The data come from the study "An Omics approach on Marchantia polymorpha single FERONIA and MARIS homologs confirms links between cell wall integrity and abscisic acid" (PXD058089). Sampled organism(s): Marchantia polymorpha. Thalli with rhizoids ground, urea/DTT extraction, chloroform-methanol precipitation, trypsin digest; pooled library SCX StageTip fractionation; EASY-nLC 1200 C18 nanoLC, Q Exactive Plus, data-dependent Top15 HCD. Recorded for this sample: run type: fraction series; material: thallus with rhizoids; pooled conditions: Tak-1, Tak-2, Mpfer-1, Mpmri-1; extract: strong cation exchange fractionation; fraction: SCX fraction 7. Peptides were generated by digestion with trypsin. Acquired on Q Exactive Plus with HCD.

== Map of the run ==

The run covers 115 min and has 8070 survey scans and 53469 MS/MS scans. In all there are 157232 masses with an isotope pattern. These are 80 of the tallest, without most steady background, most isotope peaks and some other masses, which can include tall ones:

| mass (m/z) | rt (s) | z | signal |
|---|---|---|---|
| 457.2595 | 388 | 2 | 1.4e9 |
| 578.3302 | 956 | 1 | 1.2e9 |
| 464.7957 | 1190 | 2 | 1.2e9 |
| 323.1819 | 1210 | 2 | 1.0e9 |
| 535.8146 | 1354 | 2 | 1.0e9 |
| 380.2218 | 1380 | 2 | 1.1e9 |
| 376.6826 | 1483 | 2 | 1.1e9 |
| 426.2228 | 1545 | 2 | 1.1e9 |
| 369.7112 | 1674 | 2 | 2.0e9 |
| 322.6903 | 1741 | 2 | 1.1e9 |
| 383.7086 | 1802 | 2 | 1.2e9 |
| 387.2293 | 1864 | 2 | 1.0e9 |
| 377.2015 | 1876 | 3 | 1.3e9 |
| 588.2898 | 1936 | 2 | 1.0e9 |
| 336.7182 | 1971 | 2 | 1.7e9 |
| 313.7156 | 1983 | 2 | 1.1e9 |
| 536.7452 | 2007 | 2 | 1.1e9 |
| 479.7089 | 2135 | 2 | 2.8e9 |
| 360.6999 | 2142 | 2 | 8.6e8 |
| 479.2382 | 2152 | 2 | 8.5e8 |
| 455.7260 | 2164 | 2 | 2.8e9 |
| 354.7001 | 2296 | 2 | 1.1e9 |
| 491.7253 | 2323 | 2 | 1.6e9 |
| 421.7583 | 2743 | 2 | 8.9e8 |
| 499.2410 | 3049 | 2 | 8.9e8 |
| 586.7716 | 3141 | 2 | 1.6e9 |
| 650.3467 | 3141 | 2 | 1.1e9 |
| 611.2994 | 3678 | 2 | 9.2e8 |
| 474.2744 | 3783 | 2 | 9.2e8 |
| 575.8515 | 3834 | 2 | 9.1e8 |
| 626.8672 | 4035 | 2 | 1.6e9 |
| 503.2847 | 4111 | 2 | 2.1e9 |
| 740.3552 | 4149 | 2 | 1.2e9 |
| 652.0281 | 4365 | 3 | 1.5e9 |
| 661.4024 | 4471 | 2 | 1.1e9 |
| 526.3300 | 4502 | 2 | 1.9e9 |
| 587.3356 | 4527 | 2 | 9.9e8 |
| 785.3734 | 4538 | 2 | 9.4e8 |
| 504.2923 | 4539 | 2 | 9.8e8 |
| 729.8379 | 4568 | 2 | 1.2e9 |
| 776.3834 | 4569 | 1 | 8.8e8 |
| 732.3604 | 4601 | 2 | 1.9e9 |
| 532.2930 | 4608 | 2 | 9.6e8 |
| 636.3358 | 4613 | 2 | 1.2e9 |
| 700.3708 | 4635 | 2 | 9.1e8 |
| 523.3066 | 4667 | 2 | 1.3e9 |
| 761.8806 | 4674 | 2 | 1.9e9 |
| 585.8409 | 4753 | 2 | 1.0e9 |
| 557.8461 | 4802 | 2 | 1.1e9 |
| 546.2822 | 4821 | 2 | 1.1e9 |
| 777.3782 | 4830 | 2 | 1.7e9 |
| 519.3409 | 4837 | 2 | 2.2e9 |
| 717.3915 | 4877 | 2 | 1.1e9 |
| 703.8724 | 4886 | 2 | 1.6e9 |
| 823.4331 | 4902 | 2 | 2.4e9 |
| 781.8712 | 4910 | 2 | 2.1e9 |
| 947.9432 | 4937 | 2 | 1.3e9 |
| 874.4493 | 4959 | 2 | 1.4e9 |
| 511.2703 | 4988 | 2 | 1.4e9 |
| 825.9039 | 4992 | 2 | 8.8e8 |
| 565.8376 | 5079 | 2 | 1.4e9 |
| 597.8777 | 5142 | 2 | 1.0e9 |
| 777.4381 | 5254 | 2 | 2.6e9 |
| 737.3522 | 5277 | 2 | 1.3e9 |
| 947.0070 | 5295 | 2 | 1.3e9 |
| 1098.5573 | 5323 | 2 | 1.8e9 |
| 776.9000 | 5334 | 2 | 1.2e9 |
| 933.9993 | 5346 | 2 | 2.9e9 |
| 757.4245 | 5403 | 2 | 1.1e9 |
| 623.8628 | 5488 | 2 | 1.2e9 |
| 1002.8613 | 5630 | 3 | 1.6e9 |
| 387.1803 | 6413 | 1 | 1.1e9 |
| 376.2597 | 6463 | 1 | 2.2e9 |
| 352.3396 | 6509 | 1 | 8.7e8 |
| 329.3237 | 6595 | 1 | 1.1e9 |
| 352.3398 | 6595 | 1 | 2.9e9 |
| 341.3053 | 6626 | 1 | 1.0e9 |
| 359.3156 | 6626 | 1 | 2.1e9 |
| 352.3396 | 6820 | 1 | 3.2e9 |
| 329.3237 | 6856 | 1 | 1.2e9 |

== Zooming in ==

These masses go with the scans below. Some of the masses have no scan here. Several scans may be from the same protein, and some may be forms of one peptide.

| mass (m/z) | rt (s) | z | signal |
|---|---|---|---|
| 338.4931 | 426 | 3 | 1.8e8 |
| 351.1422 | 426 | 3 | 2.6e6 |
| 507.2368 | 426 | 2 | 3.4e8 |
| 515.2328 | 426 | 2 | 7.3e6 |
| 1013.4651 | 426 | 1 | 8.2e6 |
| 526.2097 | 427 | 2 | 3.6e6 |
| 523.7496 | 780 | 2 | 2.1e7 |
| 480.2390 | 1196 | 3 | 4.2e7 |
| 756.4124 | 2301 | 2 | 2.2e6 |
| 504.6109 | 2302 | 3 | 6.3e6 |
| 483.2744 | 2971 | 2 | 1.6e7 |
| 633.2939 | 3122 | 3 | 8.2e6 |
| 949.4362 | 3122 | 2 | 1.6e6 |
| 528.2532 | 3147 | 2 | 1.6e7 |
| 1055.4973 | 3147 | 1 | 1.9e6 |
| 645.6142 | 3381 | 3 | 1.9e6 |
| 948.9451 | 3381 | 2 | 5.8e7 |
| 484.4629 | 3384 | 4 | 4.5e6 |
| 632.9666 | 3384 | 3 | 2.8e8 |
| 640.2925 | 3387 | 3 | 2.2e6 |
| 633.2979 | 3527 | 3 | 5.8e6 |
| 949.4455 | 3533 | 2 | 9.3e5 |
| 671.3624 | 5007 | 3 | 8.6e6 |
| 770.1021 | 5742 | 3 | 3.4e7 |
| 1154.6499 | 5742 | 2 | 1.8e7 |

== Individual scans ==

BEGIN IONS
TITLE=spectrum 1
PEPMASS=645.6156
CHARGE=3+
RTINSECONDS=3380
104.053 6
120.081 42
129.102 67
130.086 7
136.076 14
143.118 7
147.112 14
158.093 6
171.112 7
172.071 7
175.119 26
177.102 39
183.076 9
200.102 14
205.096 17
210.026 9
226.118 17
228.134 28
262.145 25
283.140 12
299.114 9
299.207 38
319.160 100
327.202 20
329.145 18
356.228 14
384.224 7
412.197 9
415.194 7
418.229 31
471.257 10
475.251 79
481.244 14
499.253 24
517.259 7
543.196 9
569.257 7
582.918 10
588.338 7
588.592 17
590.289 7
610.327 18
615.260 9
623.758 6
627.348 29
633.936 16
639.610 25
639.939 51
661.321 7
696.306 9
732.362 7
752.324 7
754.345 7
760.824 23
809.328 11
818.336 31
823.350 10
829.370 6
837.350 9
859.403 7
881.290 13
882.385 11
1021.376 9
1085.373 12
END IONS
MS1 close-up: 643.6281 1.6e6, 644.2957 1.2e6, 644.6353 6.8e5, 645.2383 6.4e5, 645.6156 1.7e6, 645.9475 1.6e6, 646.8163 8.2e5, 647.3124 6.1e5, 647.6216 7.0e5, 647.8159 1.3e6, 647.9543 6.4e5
Fragment annotation: y1 +R 175.119, y5 590.289, y6 +A 661.321, y7 +A 732.362, y14++ 760.824, y15++ +D 818.336, y16++ +K 882.385, y16+++ 588.592, b2 +GN 172.071, b4 +KD 415.194, b16++ 837.350, y1-NH3 158.093, y8-NH3 829.370, y15-H2O++ 809.328, b3-NH3 283.140, parent-H2O+++ 639.610, parent-NH3+++ 639.939, int(AQE) 329.145, imm F 120.081
Proposed peptide: GNKDEAFFAANAAAQESR with a calcium ion in place of two protons (+37.947 Da) (unlocalised)
Reliability: toss-up, 40%

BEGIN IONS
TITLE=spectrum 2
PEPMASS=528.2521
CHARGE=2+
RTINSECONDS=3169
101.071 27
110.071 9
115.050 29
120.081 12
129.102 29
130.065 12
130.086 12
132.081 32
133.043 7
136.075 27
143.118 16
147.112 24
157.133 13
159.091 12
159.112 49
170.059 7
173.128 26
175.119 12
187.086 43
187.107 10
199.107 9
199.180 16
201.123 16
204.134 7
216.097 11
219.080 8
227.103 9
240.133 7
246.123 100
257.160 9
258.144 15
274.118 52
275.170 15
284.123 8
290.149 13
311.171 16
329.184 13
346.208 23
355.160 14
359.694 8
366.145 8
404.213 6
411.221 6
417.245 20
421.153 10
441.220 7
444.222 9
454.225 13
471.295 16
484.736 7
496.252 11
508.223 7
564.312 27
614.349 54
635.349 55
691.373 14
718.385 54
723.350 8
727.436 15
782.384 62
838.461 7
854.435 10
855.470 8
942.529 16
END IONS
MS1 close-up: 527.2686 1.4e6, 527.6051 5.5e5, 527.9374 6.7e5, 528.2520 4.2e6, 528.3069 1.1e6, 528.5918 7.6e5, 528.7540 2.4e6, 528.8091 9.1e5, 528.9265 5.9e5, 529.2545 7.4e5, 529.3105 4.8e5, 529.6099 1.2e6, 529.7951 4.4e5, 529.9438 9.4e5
Fragment annotation: y1 +K 147.112, y2 +Q 275.170, y3 +A 346.208, y4 +A 417.245, y5 +F 564.312, y6 +A 635.349, y7 +M[+15.9949] 782.384, y8++ +W 484.736, b2 +SW 274.118, b3 +M[+15.9949] 421.153, y1-H2O 129.102, y1-NH3 130.086, y2-H2O 257.160, y2-NH3 258.144, y3-NH3 329.184, y7-CH4SO 718.385, a2 246.123, parent-CH4SO++ 496.252, int(AFA) 290.149, int(M[+15.9949]AF) 366.145, imm Q 101.071, imm F 120.081, imm W 159.091
Proposed peptide: SWM[+15.9949]AFAAQK
Reliability: near certain, 99%
Likely interfering peptide: ISQLPLAEGK (2+, m/z 528.31): b2 201.123, y2 204.134, y4 404.213, y6 614.349, y7 727.436, y9 942.529

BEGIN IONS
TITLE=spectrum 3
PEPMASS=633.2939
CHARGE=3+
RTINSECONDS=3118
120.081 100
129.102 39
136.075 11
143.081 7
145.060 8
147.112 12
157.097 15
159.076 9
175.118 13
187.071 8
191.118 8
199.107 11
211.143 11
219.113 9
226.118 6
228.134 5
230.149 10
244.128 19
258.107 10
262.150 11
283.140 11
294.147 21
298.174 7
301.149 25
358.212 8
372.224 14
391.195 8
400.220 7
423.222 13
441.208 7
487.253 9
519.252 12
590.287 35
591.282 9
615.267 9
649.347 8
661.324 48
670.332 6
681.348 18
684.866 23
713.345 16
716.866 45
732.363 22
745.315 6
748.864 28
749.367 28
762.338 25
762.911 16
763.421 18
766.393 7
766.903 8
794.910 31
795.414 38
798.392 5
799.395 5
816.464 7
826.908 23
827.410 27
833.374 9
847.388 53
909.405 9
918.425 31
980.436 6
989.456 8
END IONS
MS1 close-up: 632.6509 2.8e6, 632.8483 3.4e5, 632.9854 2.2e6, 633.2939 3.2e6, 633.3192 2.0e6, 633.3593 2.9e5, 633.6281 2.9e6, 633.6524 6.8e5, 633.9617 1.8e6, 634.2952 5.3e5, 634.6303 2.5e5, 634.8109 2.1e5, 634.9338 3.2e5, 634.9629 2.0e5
Fragment annotation: y1 +R 175.118, y2 +S 262.150, y3 +E 391.195, y4 +Q 519.252, y5 +A 590.287, y6 +A 661.324, y7 +A 732.363, y8 +N[+0.9840] 847.388, y9 +A 918.425, y10 +A 989.456, b6 615.267, b7 +F 762.338, b8 +F 909.405, b9 +A 980.436, b3-NH3 283.140, b7-NH3 745.315, int(AAN[+0.9840]) 258.107, imm F 120.081
Proposed peptide: GNKDEAFFAAN[+0.9840]AAAQESR
Reliability: near certain, 99%

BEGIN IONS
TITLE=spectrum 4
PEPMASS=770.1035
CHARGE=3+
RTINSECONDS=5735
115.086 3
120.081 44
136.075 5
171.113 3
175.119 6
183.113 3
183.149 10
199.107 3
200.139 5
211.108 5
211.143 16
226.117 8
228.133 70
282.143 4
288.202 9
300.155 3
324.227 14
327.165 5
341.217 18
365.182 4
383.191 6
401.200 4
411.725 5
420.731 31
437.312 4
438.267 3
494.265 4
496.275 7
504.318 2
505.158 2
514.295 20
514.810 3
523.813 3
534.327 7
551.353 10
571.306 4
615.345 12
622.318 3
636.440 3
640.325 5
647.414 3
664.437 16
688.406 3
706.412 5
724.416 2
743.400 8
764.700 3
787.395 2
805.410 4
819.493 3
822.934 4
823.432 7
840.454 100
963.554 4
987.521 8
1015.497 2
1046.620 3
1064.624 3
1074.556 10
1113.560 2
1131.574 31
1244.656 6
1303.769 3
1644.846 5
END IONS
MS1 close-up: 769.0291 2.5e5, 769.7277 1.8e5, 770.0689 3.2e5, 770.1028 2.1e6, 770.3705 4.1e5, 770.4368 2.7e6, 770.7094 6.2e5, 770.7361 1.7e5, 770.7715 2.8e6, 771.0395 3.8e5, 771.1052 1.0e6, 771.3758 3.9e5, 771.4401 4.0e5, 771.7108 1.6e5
Fragment annotation: y1 +R 175.119, y2 +L 288.202, y4 +PE 514.295, y5 +T 615.345, y6 +Q 743.400, y7 +P 840.454, y7++ 420.731, y8 +F 987.521, y8++ 494.265, y9 +S 1074.556, y10 +G 1131.574, y11 +I 1244.656, y15 1644.846, y15++ 822.934, b2 +LN 228.133, b3 +L 341.217, b4 +P 438.267, b5 +I 551.353, b6 +L 664.437, b10 1064.624, y7-NH3 823.432, y7-H2O++ 411.725, y10-H2O 1113.560, b2-NH3 211.108, b5-NH3 534.327, b6-NH3 647.414, b10-H2O 1046.620, b13-H2O 1303.769, a2 200.139, a6 636.440, int(IG) 171.113, int(LP-CO) 183.149, int(PT) 199.107, int(LP) 211.143, int(PQ) 226.117, int(PTT-H2O) 282.143, int(PTT) 300.155, int(LPI) 324.227, int(PQT) 327.165, int(PTTT) 401.200, int(LPIL) 437.312, int(PTTTIG) 571.306, imm F 120.081
Proposed peptide: LNLPILPTTTIGSFPQTPELR
Reliability: near certain, 99%

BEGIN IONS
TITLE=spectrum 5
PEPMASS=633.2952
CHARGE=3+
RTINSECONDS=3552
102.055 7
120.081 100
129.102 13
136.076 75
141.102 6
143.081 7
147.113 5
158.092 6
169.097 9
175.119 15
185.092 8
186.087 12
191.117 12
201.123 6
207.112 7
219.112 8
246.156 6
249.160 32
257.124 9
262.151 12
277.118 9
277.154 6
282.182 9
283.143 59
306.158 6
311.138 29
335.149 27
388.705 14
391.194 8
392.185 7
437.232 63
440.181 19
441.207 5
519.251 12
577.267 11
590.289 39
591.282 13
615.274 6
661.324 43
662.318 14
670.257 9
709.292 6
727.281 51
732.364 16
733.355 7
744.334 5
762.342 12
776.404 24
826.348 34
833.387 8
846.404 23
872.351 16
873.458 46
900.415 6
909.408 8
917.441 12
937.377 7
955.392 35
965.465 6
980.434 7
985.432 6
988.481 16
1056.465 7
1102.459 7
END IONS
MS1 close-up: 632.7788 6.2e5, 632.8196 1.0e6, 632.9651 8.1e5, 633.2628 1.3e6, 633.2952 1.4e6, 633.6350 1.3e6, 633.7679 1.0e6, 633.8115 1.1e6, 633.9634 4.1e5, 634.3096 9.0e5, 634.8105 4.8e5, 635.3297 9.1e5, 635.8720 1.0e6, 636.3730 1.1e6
Fragment annotation: y1 +R 175.119, y2 +S 262.151, y3 +E 391.194, y4 +Q 519.251, y5 +A 590.289, y6 +A 661.324, y7 +A 732.364, y8 +N 846.404, y9 +A 917.441, y10 +A 988.481, b6 615.274, b7 +F 762.342, b8 +F 909.408, y1-NH3 158.092, y9-NH3 900.415, b3-NH3 283.143, b7-H2O 744.334, int(AAN) 257.124, imm E 102.055, imm F 120.081
Proposed peptide: GNKDEAFFAANAAAQESR as its M+1 isotope
Reliability: very likely, 90%

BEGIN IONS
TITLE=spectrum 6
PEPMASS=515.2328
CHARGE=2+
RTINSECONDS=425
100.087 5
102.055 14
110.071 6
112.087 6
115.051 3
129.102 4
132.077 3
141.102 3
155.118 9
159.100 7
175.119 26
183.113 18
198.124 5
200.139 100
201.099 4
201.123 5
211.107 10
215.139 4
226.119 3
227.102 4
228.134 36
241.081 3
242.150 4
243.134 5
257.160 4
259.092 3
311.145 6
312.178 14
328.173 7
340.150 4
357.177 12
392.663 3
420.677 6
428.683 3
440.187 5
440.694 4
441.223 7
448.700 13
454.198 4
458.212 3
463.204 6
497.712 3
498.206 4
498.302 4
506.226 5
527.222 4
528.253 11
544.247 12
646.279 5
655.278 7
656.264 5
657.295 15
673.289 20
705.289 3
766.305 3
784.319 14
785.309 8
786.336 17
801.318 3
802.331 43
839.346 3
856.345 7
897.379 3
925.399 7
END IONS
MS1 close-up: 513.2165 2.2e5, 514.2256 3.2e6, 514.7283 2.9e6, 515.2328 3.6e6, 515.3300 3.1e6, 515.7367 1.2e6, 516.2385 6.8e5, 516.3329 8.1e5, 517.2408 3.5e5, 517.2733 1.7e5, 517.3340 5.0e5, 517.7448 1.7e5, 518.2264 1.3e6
Fragment annotation: y1 +R 175.119, y2 +H[+15.9949] 328.173, y4 +SE 544.247, y5 +E 673.289, y6 +E 802.331, y7++ +L 458.212, b2 +NL 228.134, b3 +E 357.177, y2-NH3 311.145, y3-NH3 440.187, y4-NH3 527.222, y5-H2O 655.278, y5-NH3 656.264, y6-H2O 784.319, y6-NH3 785.309, y6-H2O++ 392.663, b2-NH3 211.107, b3-NH3 340.150, a2 200.139, parent-H2O++ 506.226, int(LE-CO) 215.139, int(EE-H2O) 241.081, int(LE) 243.134, int(EE) 259.092, imm E 102.055, imm H 110.071, imm R-NH3 112.087
Proposed peptide: NLEESEH[+15.9949]R
Reliability: likely, 75%

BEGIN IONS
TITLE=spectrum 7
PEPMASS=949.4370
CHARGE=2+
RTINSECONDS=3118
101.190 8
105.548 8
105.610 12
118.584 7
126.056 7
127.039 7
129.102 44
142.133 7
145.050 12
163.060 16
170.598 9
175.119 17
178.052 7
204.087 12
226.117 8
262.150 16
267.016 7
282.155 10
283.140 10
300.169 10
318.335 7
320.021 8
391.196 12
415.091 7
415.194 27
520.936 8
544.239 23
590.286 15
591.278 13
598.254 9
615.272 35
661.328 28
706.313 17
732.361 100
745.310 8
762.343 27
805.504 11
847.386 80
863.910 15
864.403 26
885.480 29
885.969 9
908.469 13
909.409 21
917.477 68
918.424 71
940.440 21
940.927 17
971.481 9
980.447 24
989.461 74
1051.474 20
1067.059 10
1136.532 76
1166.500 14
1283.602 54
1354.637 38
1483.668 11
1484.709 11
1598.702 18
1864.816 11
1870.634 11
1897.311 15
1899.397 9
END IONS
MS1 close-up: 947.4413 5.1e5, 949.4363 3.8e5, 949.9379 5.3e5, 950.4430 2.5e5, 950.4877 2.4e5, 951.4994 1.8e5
The same neutral mass as scan 3, at another charge and at about the same time. The peaks in common include that scan's y2, y3, y5, y6, y7, y8, y9 and y10.
Fragment annotation: y1 +R 175.119, y2 +S 262.150, y3 +E 391.196, y5 +AQ 590.286, y6 +A 661.328, y7 +A 732.361, y8 +N[+0.9840] 847.386, y9 +A 918.424, y10 +A 989.461, y11 +F 1136.532, y12 +F 1283.602, y13 +A 1354.637, y14 +E 1483.668, y15 +D 1598.702, y16++ +K 863.910, b3 +GNK 300.169, b4 +D 415.194, b5 +E 544.239, b6 +A 615.272, b7 +F 762.343, b8 +F 909.409, b9 +A 980.447, b10 +A 1051.474, b11 +N[+0.9840] 1166.500, b3-H2O 282.155, b3-NH3 283.140, b6-NH3 598.254, b7-NH3 745.310, parent-H2O++ 940.440, parent-NH3++ 940.927
Proposed peptide: GNKDEAFFAAN[+0.9840]AAAQESR
Reliability: near certain, 99%

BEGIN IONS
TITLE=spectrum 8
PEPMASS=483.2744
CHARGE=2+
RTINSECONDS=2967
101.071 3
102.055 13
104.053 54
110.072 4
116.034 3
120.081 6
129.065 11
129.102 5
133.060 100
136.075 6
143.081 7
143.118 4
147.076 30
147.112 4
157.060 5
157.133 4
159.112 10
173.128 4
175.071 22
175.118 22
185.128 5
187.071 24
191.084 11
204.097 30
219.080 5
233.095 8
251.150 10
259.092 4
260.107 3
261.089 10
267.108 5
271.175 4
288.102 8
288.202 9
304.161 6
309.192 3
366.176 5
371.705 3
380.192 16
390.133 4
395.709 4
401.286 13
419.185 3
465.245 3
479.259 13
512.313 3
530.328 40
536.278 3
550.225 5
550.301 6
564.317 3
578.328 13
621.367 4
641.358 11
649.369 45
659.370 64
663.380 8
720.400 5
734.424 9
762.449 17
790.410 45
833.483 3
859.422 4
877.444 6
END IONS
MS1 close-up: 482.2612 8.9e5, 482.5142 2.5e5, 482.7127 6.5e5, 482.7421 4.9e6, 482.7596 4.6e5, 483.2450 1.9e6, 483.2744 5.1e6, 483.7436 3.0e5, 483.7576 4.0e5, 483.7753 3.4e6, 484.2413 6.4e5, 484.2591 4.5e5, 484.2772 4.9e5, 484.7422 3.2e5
Fragment annotation: y1 +N 133.060, y2 +A 204.097, b2 +LH 251.150, b3 +E 380.192, b4 +V 479.259, b5 +V 578.328, b6 +A 649.369, b7 +L 762.449, b8 +A 833.483, y1-NH3 116.034, y2-NH3 187.071, a6 621.367, int(HEV) 366.176, int(HEVV) 465.245, imm E 102.055, imm H 110.072
Proposed peptide: LHEVVALAN
Reliability: near certain, 99%

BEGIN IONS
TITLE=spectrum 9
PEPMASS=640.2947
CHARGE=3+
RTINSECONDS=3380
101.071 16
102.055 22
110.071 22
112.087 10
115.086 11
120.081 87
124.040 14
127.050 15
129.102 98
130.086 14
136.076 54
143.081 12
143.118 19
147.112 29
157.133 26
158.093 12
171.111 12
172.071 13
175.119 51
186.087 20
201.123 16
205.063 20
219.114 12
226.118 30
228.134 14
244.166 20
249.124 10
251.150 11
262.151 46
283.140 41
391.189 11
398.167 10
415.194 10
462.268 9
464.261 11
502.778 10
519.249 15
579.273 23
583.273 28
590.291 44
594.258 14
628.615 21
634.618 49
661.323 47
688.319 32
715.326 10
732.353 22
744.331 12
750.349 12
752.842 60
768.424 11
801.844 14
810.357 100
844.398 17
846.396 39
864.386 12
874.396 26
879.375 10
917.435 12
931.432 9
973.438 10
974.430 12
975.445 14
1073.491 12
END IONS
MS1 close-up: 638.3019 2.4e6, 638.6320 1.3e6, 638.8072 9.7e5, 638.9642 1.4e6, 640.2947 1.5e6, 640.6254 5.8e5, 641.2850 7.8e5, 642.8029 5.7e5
Fragment annotation: no ion series assigned
Proposed peptide: none found

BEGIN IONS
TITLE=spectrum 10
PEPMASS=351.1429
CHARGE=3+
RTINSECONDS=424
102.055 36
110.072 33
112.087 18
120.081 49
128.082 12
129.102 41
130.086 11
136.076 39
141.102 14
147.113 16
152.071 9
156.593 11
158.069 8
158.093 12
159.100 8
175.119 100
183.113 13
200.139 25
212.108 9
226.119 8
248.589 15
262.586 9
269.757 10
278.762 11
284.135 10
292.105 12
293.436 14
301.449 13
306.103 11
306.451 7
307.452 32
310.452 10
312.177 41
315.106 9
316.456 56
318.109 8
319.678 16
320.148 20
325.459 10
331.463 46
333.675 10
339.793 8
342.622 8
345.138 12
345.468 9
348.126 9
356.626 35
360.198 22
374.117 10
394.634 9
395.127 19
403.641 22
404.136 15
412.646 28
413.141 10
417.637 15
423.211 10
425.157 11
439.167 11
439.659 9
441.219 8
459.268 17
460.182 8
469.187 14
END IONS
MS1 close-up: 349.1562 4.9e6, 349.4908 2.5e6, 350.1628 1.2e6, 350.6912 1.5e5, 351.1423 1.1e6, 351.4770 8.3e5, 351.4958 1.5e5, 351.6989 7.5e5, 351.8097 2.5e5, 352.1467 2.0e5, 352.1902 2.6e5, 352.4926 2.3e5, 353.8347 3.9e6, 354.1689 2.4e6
Fragment annotation: y1 +R 175.119, y2 +H 312.177, y2++ 156.593, y3 +E 441.219, y5++ +E[+37.9469]S 348.126, y6++ +E 412.646, y7++ +L 469.187, y1-NH3 158.093, y3-H2O 423.211, y3-H2O++ 212.108, y6-H2O++ 403.641, y6-NH3++ 404.136, y7-H2O++ 460.182, a2 200.139, parent-H2O+++ 345.138, parent-NH3+++ 345.468, imm E 102.055, imm H 110.072, imm R-NH3 112.087
Proposed peptide: NLEESEHR + a calcium ion in place of two protons (+37.947 Da) (site open)
Reliability: very likely, 90%

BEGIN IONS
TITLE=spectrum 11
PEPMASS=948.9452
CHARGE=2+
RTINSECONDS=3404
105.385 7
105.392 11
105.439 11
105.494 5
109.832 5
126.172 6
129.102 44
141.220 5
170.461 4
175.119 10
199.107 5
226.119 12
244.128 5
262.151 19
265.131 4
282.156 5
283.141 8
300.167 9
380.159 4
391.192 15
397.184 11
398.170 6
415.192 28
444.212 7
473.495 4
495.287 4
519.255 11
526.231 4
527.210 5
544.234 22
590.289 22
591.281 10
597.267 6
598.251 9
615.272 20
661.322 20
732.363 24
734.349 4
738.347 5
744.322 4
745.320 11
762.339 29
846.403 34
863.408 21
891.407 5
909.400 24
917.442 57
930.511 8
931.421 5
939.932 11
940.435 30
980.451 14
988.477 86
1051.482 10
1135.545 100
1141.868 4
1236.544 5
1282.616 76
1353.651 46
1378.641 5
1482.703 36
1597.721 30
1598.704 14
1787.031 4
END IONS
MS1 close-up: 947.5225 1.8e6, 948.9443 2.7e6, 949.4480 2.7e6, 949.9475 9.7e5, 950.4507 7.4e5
Compared with scan 7, the neutral mass is about 0.98 Da lighter. Recurring here: that scan's b9, b10, y1, y2, y3, y5, y6 and y7. Shifted by that mass: that scan's y8 to 846.403, y9 to 917.442, y10 to 988.477, y11 to 1135.545, y12 to 1282.616.
Fragment annotation: y1 +R 175.119, y2 +S 262.151, y3 +E 391.192, y4 +Q 519.255, y5 +A 590.289, y6 +A 661.322, y7 +A 732.363, y8 +N 846.403, y9 +A 917.442, y10 +A 988.477, y11 +F 1135.545, y12 +F 1282.616, y13 +A 1353.651, y14 +E 1482.703, y15 +D 1597.721, y16++ +K 863.408, b3 +GNK 300.167, b4 +D 415.192, b5 +E 544.234, b6 +A 615.272, b7 +F 762.339, b8 +F 909.400, b9 +A 980.451, b10 +A 1051.482, b14 1378.641, b3-H2O 282.156, b3-NH3 283.141, b4-H2O 397.184, b4-NH3 398.170, b5-H2O 526.231, b5-NH3 527.210, b6-H2O 597.267, b6-NH3 598.251, b7-H2O 744.322, b7-NH3 745.320, b8-H2O 891.407, a7 734.349, parent-H2O++ 939.932, parent-NH3++ 940.435, int(KD) 244.128
Proposed peptide: GNKDEAFFAANAAAQESR
Reliability: near certain, 99%

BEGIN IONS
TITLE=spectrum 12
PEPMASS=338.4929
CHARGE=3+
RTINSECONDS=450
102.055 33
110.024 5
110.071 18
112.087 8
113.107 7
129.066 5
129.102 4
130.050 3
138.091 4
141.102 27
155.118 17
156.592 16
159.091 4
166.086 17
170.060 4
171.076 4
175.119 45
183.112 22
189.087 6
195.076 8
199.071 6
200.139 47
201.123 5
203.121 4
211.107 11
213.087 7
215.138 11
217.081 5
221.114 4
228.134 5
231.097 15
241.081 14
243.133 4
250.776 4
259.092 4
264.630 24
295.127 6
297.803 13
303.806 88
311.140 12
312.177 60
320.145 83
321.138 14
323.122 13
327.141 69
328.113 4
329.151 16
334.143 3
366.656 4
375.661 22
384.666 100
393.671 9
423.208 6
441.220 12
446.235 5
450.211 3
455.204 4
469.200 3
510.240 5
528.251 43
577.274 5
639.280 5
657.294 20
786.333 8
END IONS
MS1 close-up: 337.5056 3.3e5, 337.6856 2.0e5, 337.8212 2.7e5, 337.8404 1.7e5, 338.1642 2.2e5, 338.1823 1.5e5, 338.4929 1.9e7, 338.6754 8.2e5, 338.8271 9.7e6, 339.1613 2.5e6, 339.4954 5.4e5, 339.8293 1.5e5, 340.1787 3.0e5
Compared with scan 10, the neutral mass is about 37.95 Da lighter. The peaks in common include that scan's y1, y2, y2++ and y3. Shifted by that mass, divided by the ion's charge: that scan's y5++ to 329.151, y6++ to 393.671, y7++ to 450.211.
Fragment annotation: y1 +R 175.119, y2 +H 312.177, y2++ 156.592, y3 +E 441.220, y3++ 221.114, y4 +S 528.251, y4++ 264.630, y5 +E 657.294, y5++ 329.151, y6 +E 786.333, y6++ 393.671, y7++ +L 450.211, b2 +NL 228.134, y3-H2O 423.208, y4-H2O 510.240, y5-H2O 639.280, y5-H2O++ 320.145, y6-H2O++ 384.666, b2-NH3 211.107, a2 200.139, int(ES-CO) 189.087, int(ES-H2O) 199.071, int(LE-CO) 215.138, int(ES) 217.081, int(EE-CO) 231.097, int(EE-H2O) 241.081, int(LE) 243.133, int(EE) 259.092, imm E 102.055, imm H 110.071, imm R-NH3 112.087
Proposed peptide: NLEESEHR
Reliability: near certain, 99%

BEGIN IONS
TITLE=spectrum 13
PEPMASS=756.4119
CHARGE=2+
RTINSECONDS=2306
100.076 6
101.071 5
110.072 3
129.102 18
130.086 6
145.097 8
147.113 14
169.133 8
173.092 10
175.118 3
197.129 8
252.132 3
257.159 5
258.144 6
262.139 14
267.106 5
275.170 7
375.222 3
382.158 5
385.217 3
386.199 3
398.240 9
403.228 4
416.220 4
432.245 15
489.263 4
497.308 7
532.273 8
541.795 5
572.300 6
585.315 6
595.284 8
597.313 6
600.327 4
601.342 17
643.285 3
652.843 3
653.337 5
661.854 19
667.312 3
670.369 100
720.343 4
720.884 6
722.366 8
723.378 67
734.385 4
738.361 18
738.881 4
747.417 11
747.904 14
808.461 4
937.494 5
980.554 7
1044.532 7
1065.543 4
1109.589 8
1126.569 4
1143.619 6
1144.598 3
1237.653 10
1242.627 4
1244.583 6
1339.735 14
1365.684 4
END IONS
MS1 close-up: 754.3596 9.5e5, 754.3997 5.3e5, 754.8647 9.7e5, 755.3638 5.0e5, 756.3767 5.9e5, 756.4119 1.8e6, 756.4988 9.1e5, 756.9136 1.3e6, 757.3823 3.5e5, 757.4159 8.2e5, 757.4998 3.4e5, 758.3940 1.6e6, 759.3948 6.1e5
Fragment annotation: y1 +K 147.113, y2 +Q 275.170, y3 +Q 403.228, y4 +E 532.273, y8 1044.532, y9 +V 1143.619, y9++ 572.300, y11 +PV 1339.735, y11++ 670.369, y12++ +T 720.884, b2 +AT 173.092, b9 980.554, b10 +E 1109.589, b11 +Q 1237.653, y1-H2O 129.102, y1-NH3 130.086, y2-H2O 257.159, y2-NH3 258.144, y3-H2O 385.217, y3-NH3 386.199, y9-NH3 1126.569, y11-NH3++ 661.854, b3-H2O 252.132, a2 145.097, parent-H2O++ 747.417, parent-NH3++ 747.904, int(PV-CO) 169.133, int(PV) 197.129, imm Q 101.071
Proposed peptide: ATPVVNRLEEQQK
Reliability: near certain, 99%

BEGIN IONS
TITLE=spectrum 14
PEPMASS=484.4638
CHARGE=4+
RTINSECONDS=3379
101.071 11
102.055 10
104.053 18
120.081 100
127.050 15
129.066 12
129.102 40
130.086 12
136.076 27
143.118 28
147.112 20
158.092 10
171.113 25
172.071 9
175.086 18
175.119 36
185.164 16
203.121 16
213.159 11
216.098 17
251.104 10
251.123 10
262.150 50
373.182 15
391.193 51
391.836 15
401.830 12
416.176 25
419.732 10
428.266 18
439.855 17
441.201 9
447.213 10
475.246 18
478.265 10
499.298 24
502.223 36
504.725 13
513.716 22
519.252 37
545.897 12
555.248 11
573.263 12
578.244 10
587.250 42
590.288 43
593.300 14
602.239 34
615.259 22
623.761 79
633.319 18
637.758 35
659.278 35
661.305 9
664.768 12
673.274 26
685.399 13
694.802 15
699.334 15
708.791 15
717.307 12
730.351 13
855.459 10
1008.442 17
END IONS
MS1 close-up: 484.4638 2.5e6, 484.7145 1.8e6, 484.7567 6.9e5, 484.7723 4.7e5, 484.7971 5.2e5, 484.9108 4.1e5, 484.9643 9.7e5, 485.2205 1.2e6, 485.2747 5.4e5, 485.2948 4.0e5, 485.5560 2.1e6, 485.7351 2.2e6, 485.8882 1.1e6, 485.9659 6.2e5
Fragment annotation: no ion series assigned
Proposed peptide: no reliable match

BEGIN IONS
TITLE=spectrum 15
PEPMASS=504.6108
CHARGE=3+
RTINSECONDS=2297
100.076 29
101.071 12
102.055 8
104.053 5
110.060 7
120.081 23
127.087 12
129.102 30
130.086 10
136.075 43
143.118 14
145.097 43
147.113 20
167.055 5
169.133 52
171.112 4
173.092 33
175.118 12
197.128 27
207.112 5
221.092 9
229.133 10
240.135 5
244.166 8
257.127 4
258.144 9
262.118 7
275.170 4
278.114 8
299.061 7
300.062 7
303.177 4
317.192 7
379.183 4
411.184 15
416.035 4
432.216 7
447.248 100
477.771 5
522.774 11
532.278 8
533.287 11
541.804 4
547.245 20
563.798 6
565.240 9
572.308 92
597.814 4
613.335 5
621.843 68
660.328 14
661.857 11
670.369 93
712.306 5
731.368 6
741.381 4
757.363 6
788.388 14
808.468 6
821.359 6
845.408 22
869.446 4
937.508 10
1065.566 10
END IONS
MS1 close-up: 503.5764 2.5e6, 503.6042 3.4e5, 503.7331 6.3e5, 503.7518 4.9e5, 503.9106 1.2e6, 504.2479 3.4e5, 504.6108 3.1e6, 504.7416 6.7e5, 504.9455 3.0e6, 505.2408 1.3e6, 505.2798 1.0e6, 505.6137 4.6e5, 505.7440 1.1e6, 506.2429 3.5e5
The same neutral mass as scan 13, at another charge and at about the same time. Recurring here: that scan's b2, y1, y2, y9++ and y11++.
Fragment annotation: y1 +K 147.113, y2 +Q 275.170, y8++ 522.774, y9++ +V 572.308, y10++ +V 621.843, y11++ +P 670.369, y11+++ 447.248, b2 +AT 173.092, y1-H2O 129.102, y1-NH3 130.086, y2-NH3 258.144, y9-NH3++ 563.798, y10-NH3++ 613.335, y11-NH3++ 661.857, a2 145.097, imm Q 101.071, imm E 102.055
Proposed peptide: ATPVVNRLEEQQK
Reliability: near certain, 99%

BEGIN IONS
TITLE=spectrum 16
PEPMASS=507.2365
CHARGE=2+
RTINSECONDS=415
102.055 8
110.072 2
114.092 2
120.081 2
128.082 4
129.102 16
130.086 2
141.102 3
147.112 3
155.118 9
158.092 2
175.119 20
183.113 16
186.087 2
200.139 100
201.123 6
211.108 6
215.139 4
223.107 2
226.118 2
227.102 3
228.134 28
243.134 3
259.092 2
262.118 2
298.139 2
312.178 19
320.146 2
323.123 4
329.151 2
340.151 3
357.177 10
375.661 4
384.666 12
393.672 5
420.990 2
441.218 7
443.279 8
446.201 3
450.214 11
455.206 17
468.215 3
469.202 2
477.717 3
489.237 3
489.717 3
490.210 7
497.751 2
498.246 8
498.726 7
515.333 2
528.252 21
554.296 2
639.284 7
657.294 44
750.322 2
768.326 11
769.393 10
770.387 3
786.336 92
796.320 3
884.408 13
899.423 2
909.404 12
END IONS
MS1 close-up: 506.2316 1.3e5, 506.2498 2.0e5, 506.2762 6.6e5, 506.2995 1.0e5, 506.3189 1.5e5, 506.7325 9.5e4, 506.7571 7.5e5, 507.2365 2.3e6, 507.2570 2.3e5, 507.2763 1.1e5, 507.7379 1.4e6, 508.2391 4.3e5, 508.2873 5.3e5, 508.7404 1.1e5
Same neutral mass as scan 12, in a different charge state. Recurring here: that scan's y2, y3, y4, y5, y5++, y6, y6++ and y7++.
Fragment annotation: y1 +R 175.119, y2 +H 312.178, y3 +E 441.218, y4 +S 528.252, y5 +E 657.294, y5++ 329.151, y6 +E 786.336, y6++ 393.672, y7 +L 899.423, y7++ 450.214, b2 +NL 228.134, b3 +E 357.177, y1-NH3 158.092, y5-H2O 639.284, y5-H2O++ 320.146, y6-H2O 768.326, y6-H2O++ 384.666, b2-NH3 211.108, b3-NH3 340.151, a2 200.139, parent-NH3++ 498.726, int(LE-CO) 215.139, int(LE) 243.134, int(EE) 259.092, imm E 102.055, imm H 110.072
Proposed peptide: NLEESEHR
Reliability: near certain, 99%

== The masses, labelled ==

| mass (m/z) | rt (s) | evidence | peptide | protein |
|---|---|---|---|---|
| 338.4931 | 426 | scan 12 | NLEESEHR | 5-methyltetrahydropteroyltriglutamate--homocysteine S-methyltransferase (A0AAF6ALH6) |
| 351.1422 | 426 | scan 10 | NLEESEHR plus a calcium ion in place of two protons (+37.947 Da), site not determined | 5-methyltetrahydropteroyltriglutamate--homocysteine S-methyltransferase (A0AAF6ALH6) |
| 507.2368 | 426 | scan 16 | NLEESEHR | 5-methyltetrahydropteroyltriglutamate--homocysteine S-methyltransferase (A0AAF6ALH6) |
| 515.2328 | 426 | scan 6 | NLEESEH[+15.9949]R (uncertain) | 5-methyltetrahydropteroyltriglutamate--homocysteine S-methyltransferase (A0AAF6ALH6), if the peptide is right |
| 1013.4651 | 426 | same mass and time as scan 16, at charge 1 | NLEESEHR | 5-methyltetrahydropteroyltriglutamate--homocysteine S-methyltransferase (A0AAF6ALH6) |
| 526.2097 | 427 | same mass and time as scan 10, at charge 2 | NLEESEHR, carrying a calcium ion in place of two protons (+37.947 Da) at an undetermined site | 5-methyltetrahydropteroyltriglutamate--homocysteine S-methyltransferase (A0AAF6ALH6) |
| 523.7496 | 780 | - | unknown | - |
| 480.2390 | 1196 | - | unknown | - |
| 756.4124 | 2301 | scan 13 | ATPVVNRLEEQQK | 5-methyltetrahydropteroyltriglutamate--homocysteine S-methyltransferase (A0AAF6ALH6) |
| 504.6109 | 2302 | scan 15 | ATPVVNRLEEQQK | 5-methyltetrahydropteroyltriglutamate--homocysteine S-methyltransferase (A0AAF6ALH6) |
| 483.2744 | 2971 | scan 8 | LHEVVALAN | 5-methyltetrahydropteroyltriglutamate--homocysteine S-methyltransferase (A0AAF6ALH6) |
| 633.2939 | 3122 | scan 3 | GNKDEAFFAAN[+0.9840]AAAQESR | 5-methyltetrahydropteroyltriglutamate--homocysteine S-methyltransferase (A0AAF6ALH6) |
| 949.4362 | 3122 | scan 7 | GNKDEAFFAAN[+0.9840]AAAQESR | 5-methyltetrahydropteroyltriglutamate--homocysteine S-methyltransferase (A0AAF6ALH6) |
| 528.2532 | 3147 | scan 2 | SWM[+15.9949]AFAAQK | 5-methyltetrahydropteroyltriglutamate--homocysteine S-methyltransferase (A0AAF6ALH6) |
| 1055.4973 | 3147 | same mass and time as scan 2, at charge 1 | SWM[+15.9949]AFAAQK | 5-methyltetrahydropteroyltriglutamate--homocysteine S-methyltransferase (A0AAF6ALH6) |
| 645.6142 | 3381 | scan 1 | GNKDEAFFAANAAAQESR and a calcium ion in place of two protons (+37.947 Da), position not fixed by the fragments (only a guess) | 5-methyltetrahydropteroyltriglutamate--homocysteine S-methyltransferase (A0AAF6ALH6), if the peptide is right |
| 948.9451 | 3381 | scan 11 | GNKDEAFFAANAAAQESR | 5-methyltetrahydropteroyltriglutamate--homocysteine S-methyltransferase (A0AAF6ALH6) |
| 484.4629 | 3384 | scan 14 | unknown | - |
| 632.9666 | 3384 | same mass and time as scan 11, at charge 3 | GNKDEAFFAANAAAQESR | 5-methyltetrahydropteroyltriglutamate--homocysteine S-methyltransferase (A0AAF6ALH6) |
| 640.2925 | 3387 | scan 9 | unknown | - |
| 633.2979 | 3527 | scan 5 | GNKDEAFFAANAAAQESR as its M+1 isotope | 5-methyltetrahydropteroyltriglutamate--homocysteine S-methyltransferase (A0AAF6ALH6) |
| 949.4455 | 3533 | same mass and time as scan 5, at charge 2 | GNKDEAFFAANAAAQESR as its M+1 isotope | 5-methyltetrahydropteroyltriglutamate--homocysteine S-methyltransferase (A0AAF6ALH6) |
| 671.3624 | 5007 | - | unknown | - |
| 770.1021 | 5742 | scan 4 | LNLPILPTTTIGSFPQTPELR | 5-methyltetrahydropteroyltriglutamate--homocysteine S-methyltransferase (A0AAF6ALH6) |
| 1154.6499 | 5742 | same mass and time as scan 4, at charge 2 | LNLPILPTTTIGSFPQTPELR | 5-methyltetrahydropteroyltriglutamate--homocysteine S-methyltransferase (A0AAF6ALH6) |

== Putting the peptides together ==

- Scans 2, 3, 4, 5, 7, 8, 10, 11, 12, 13, 15 and 16: 6 peptides of 5-methyltetrahydropteroyltriglutamate--homocysteine S-methyltransferase (Mp_1g04570, A0AAF6ALH6). These scans cover residues 429-446, 450-467, 484-491, 493-505 and 507-527 of its 845 residues. Scans 1 and 6 may belong here too.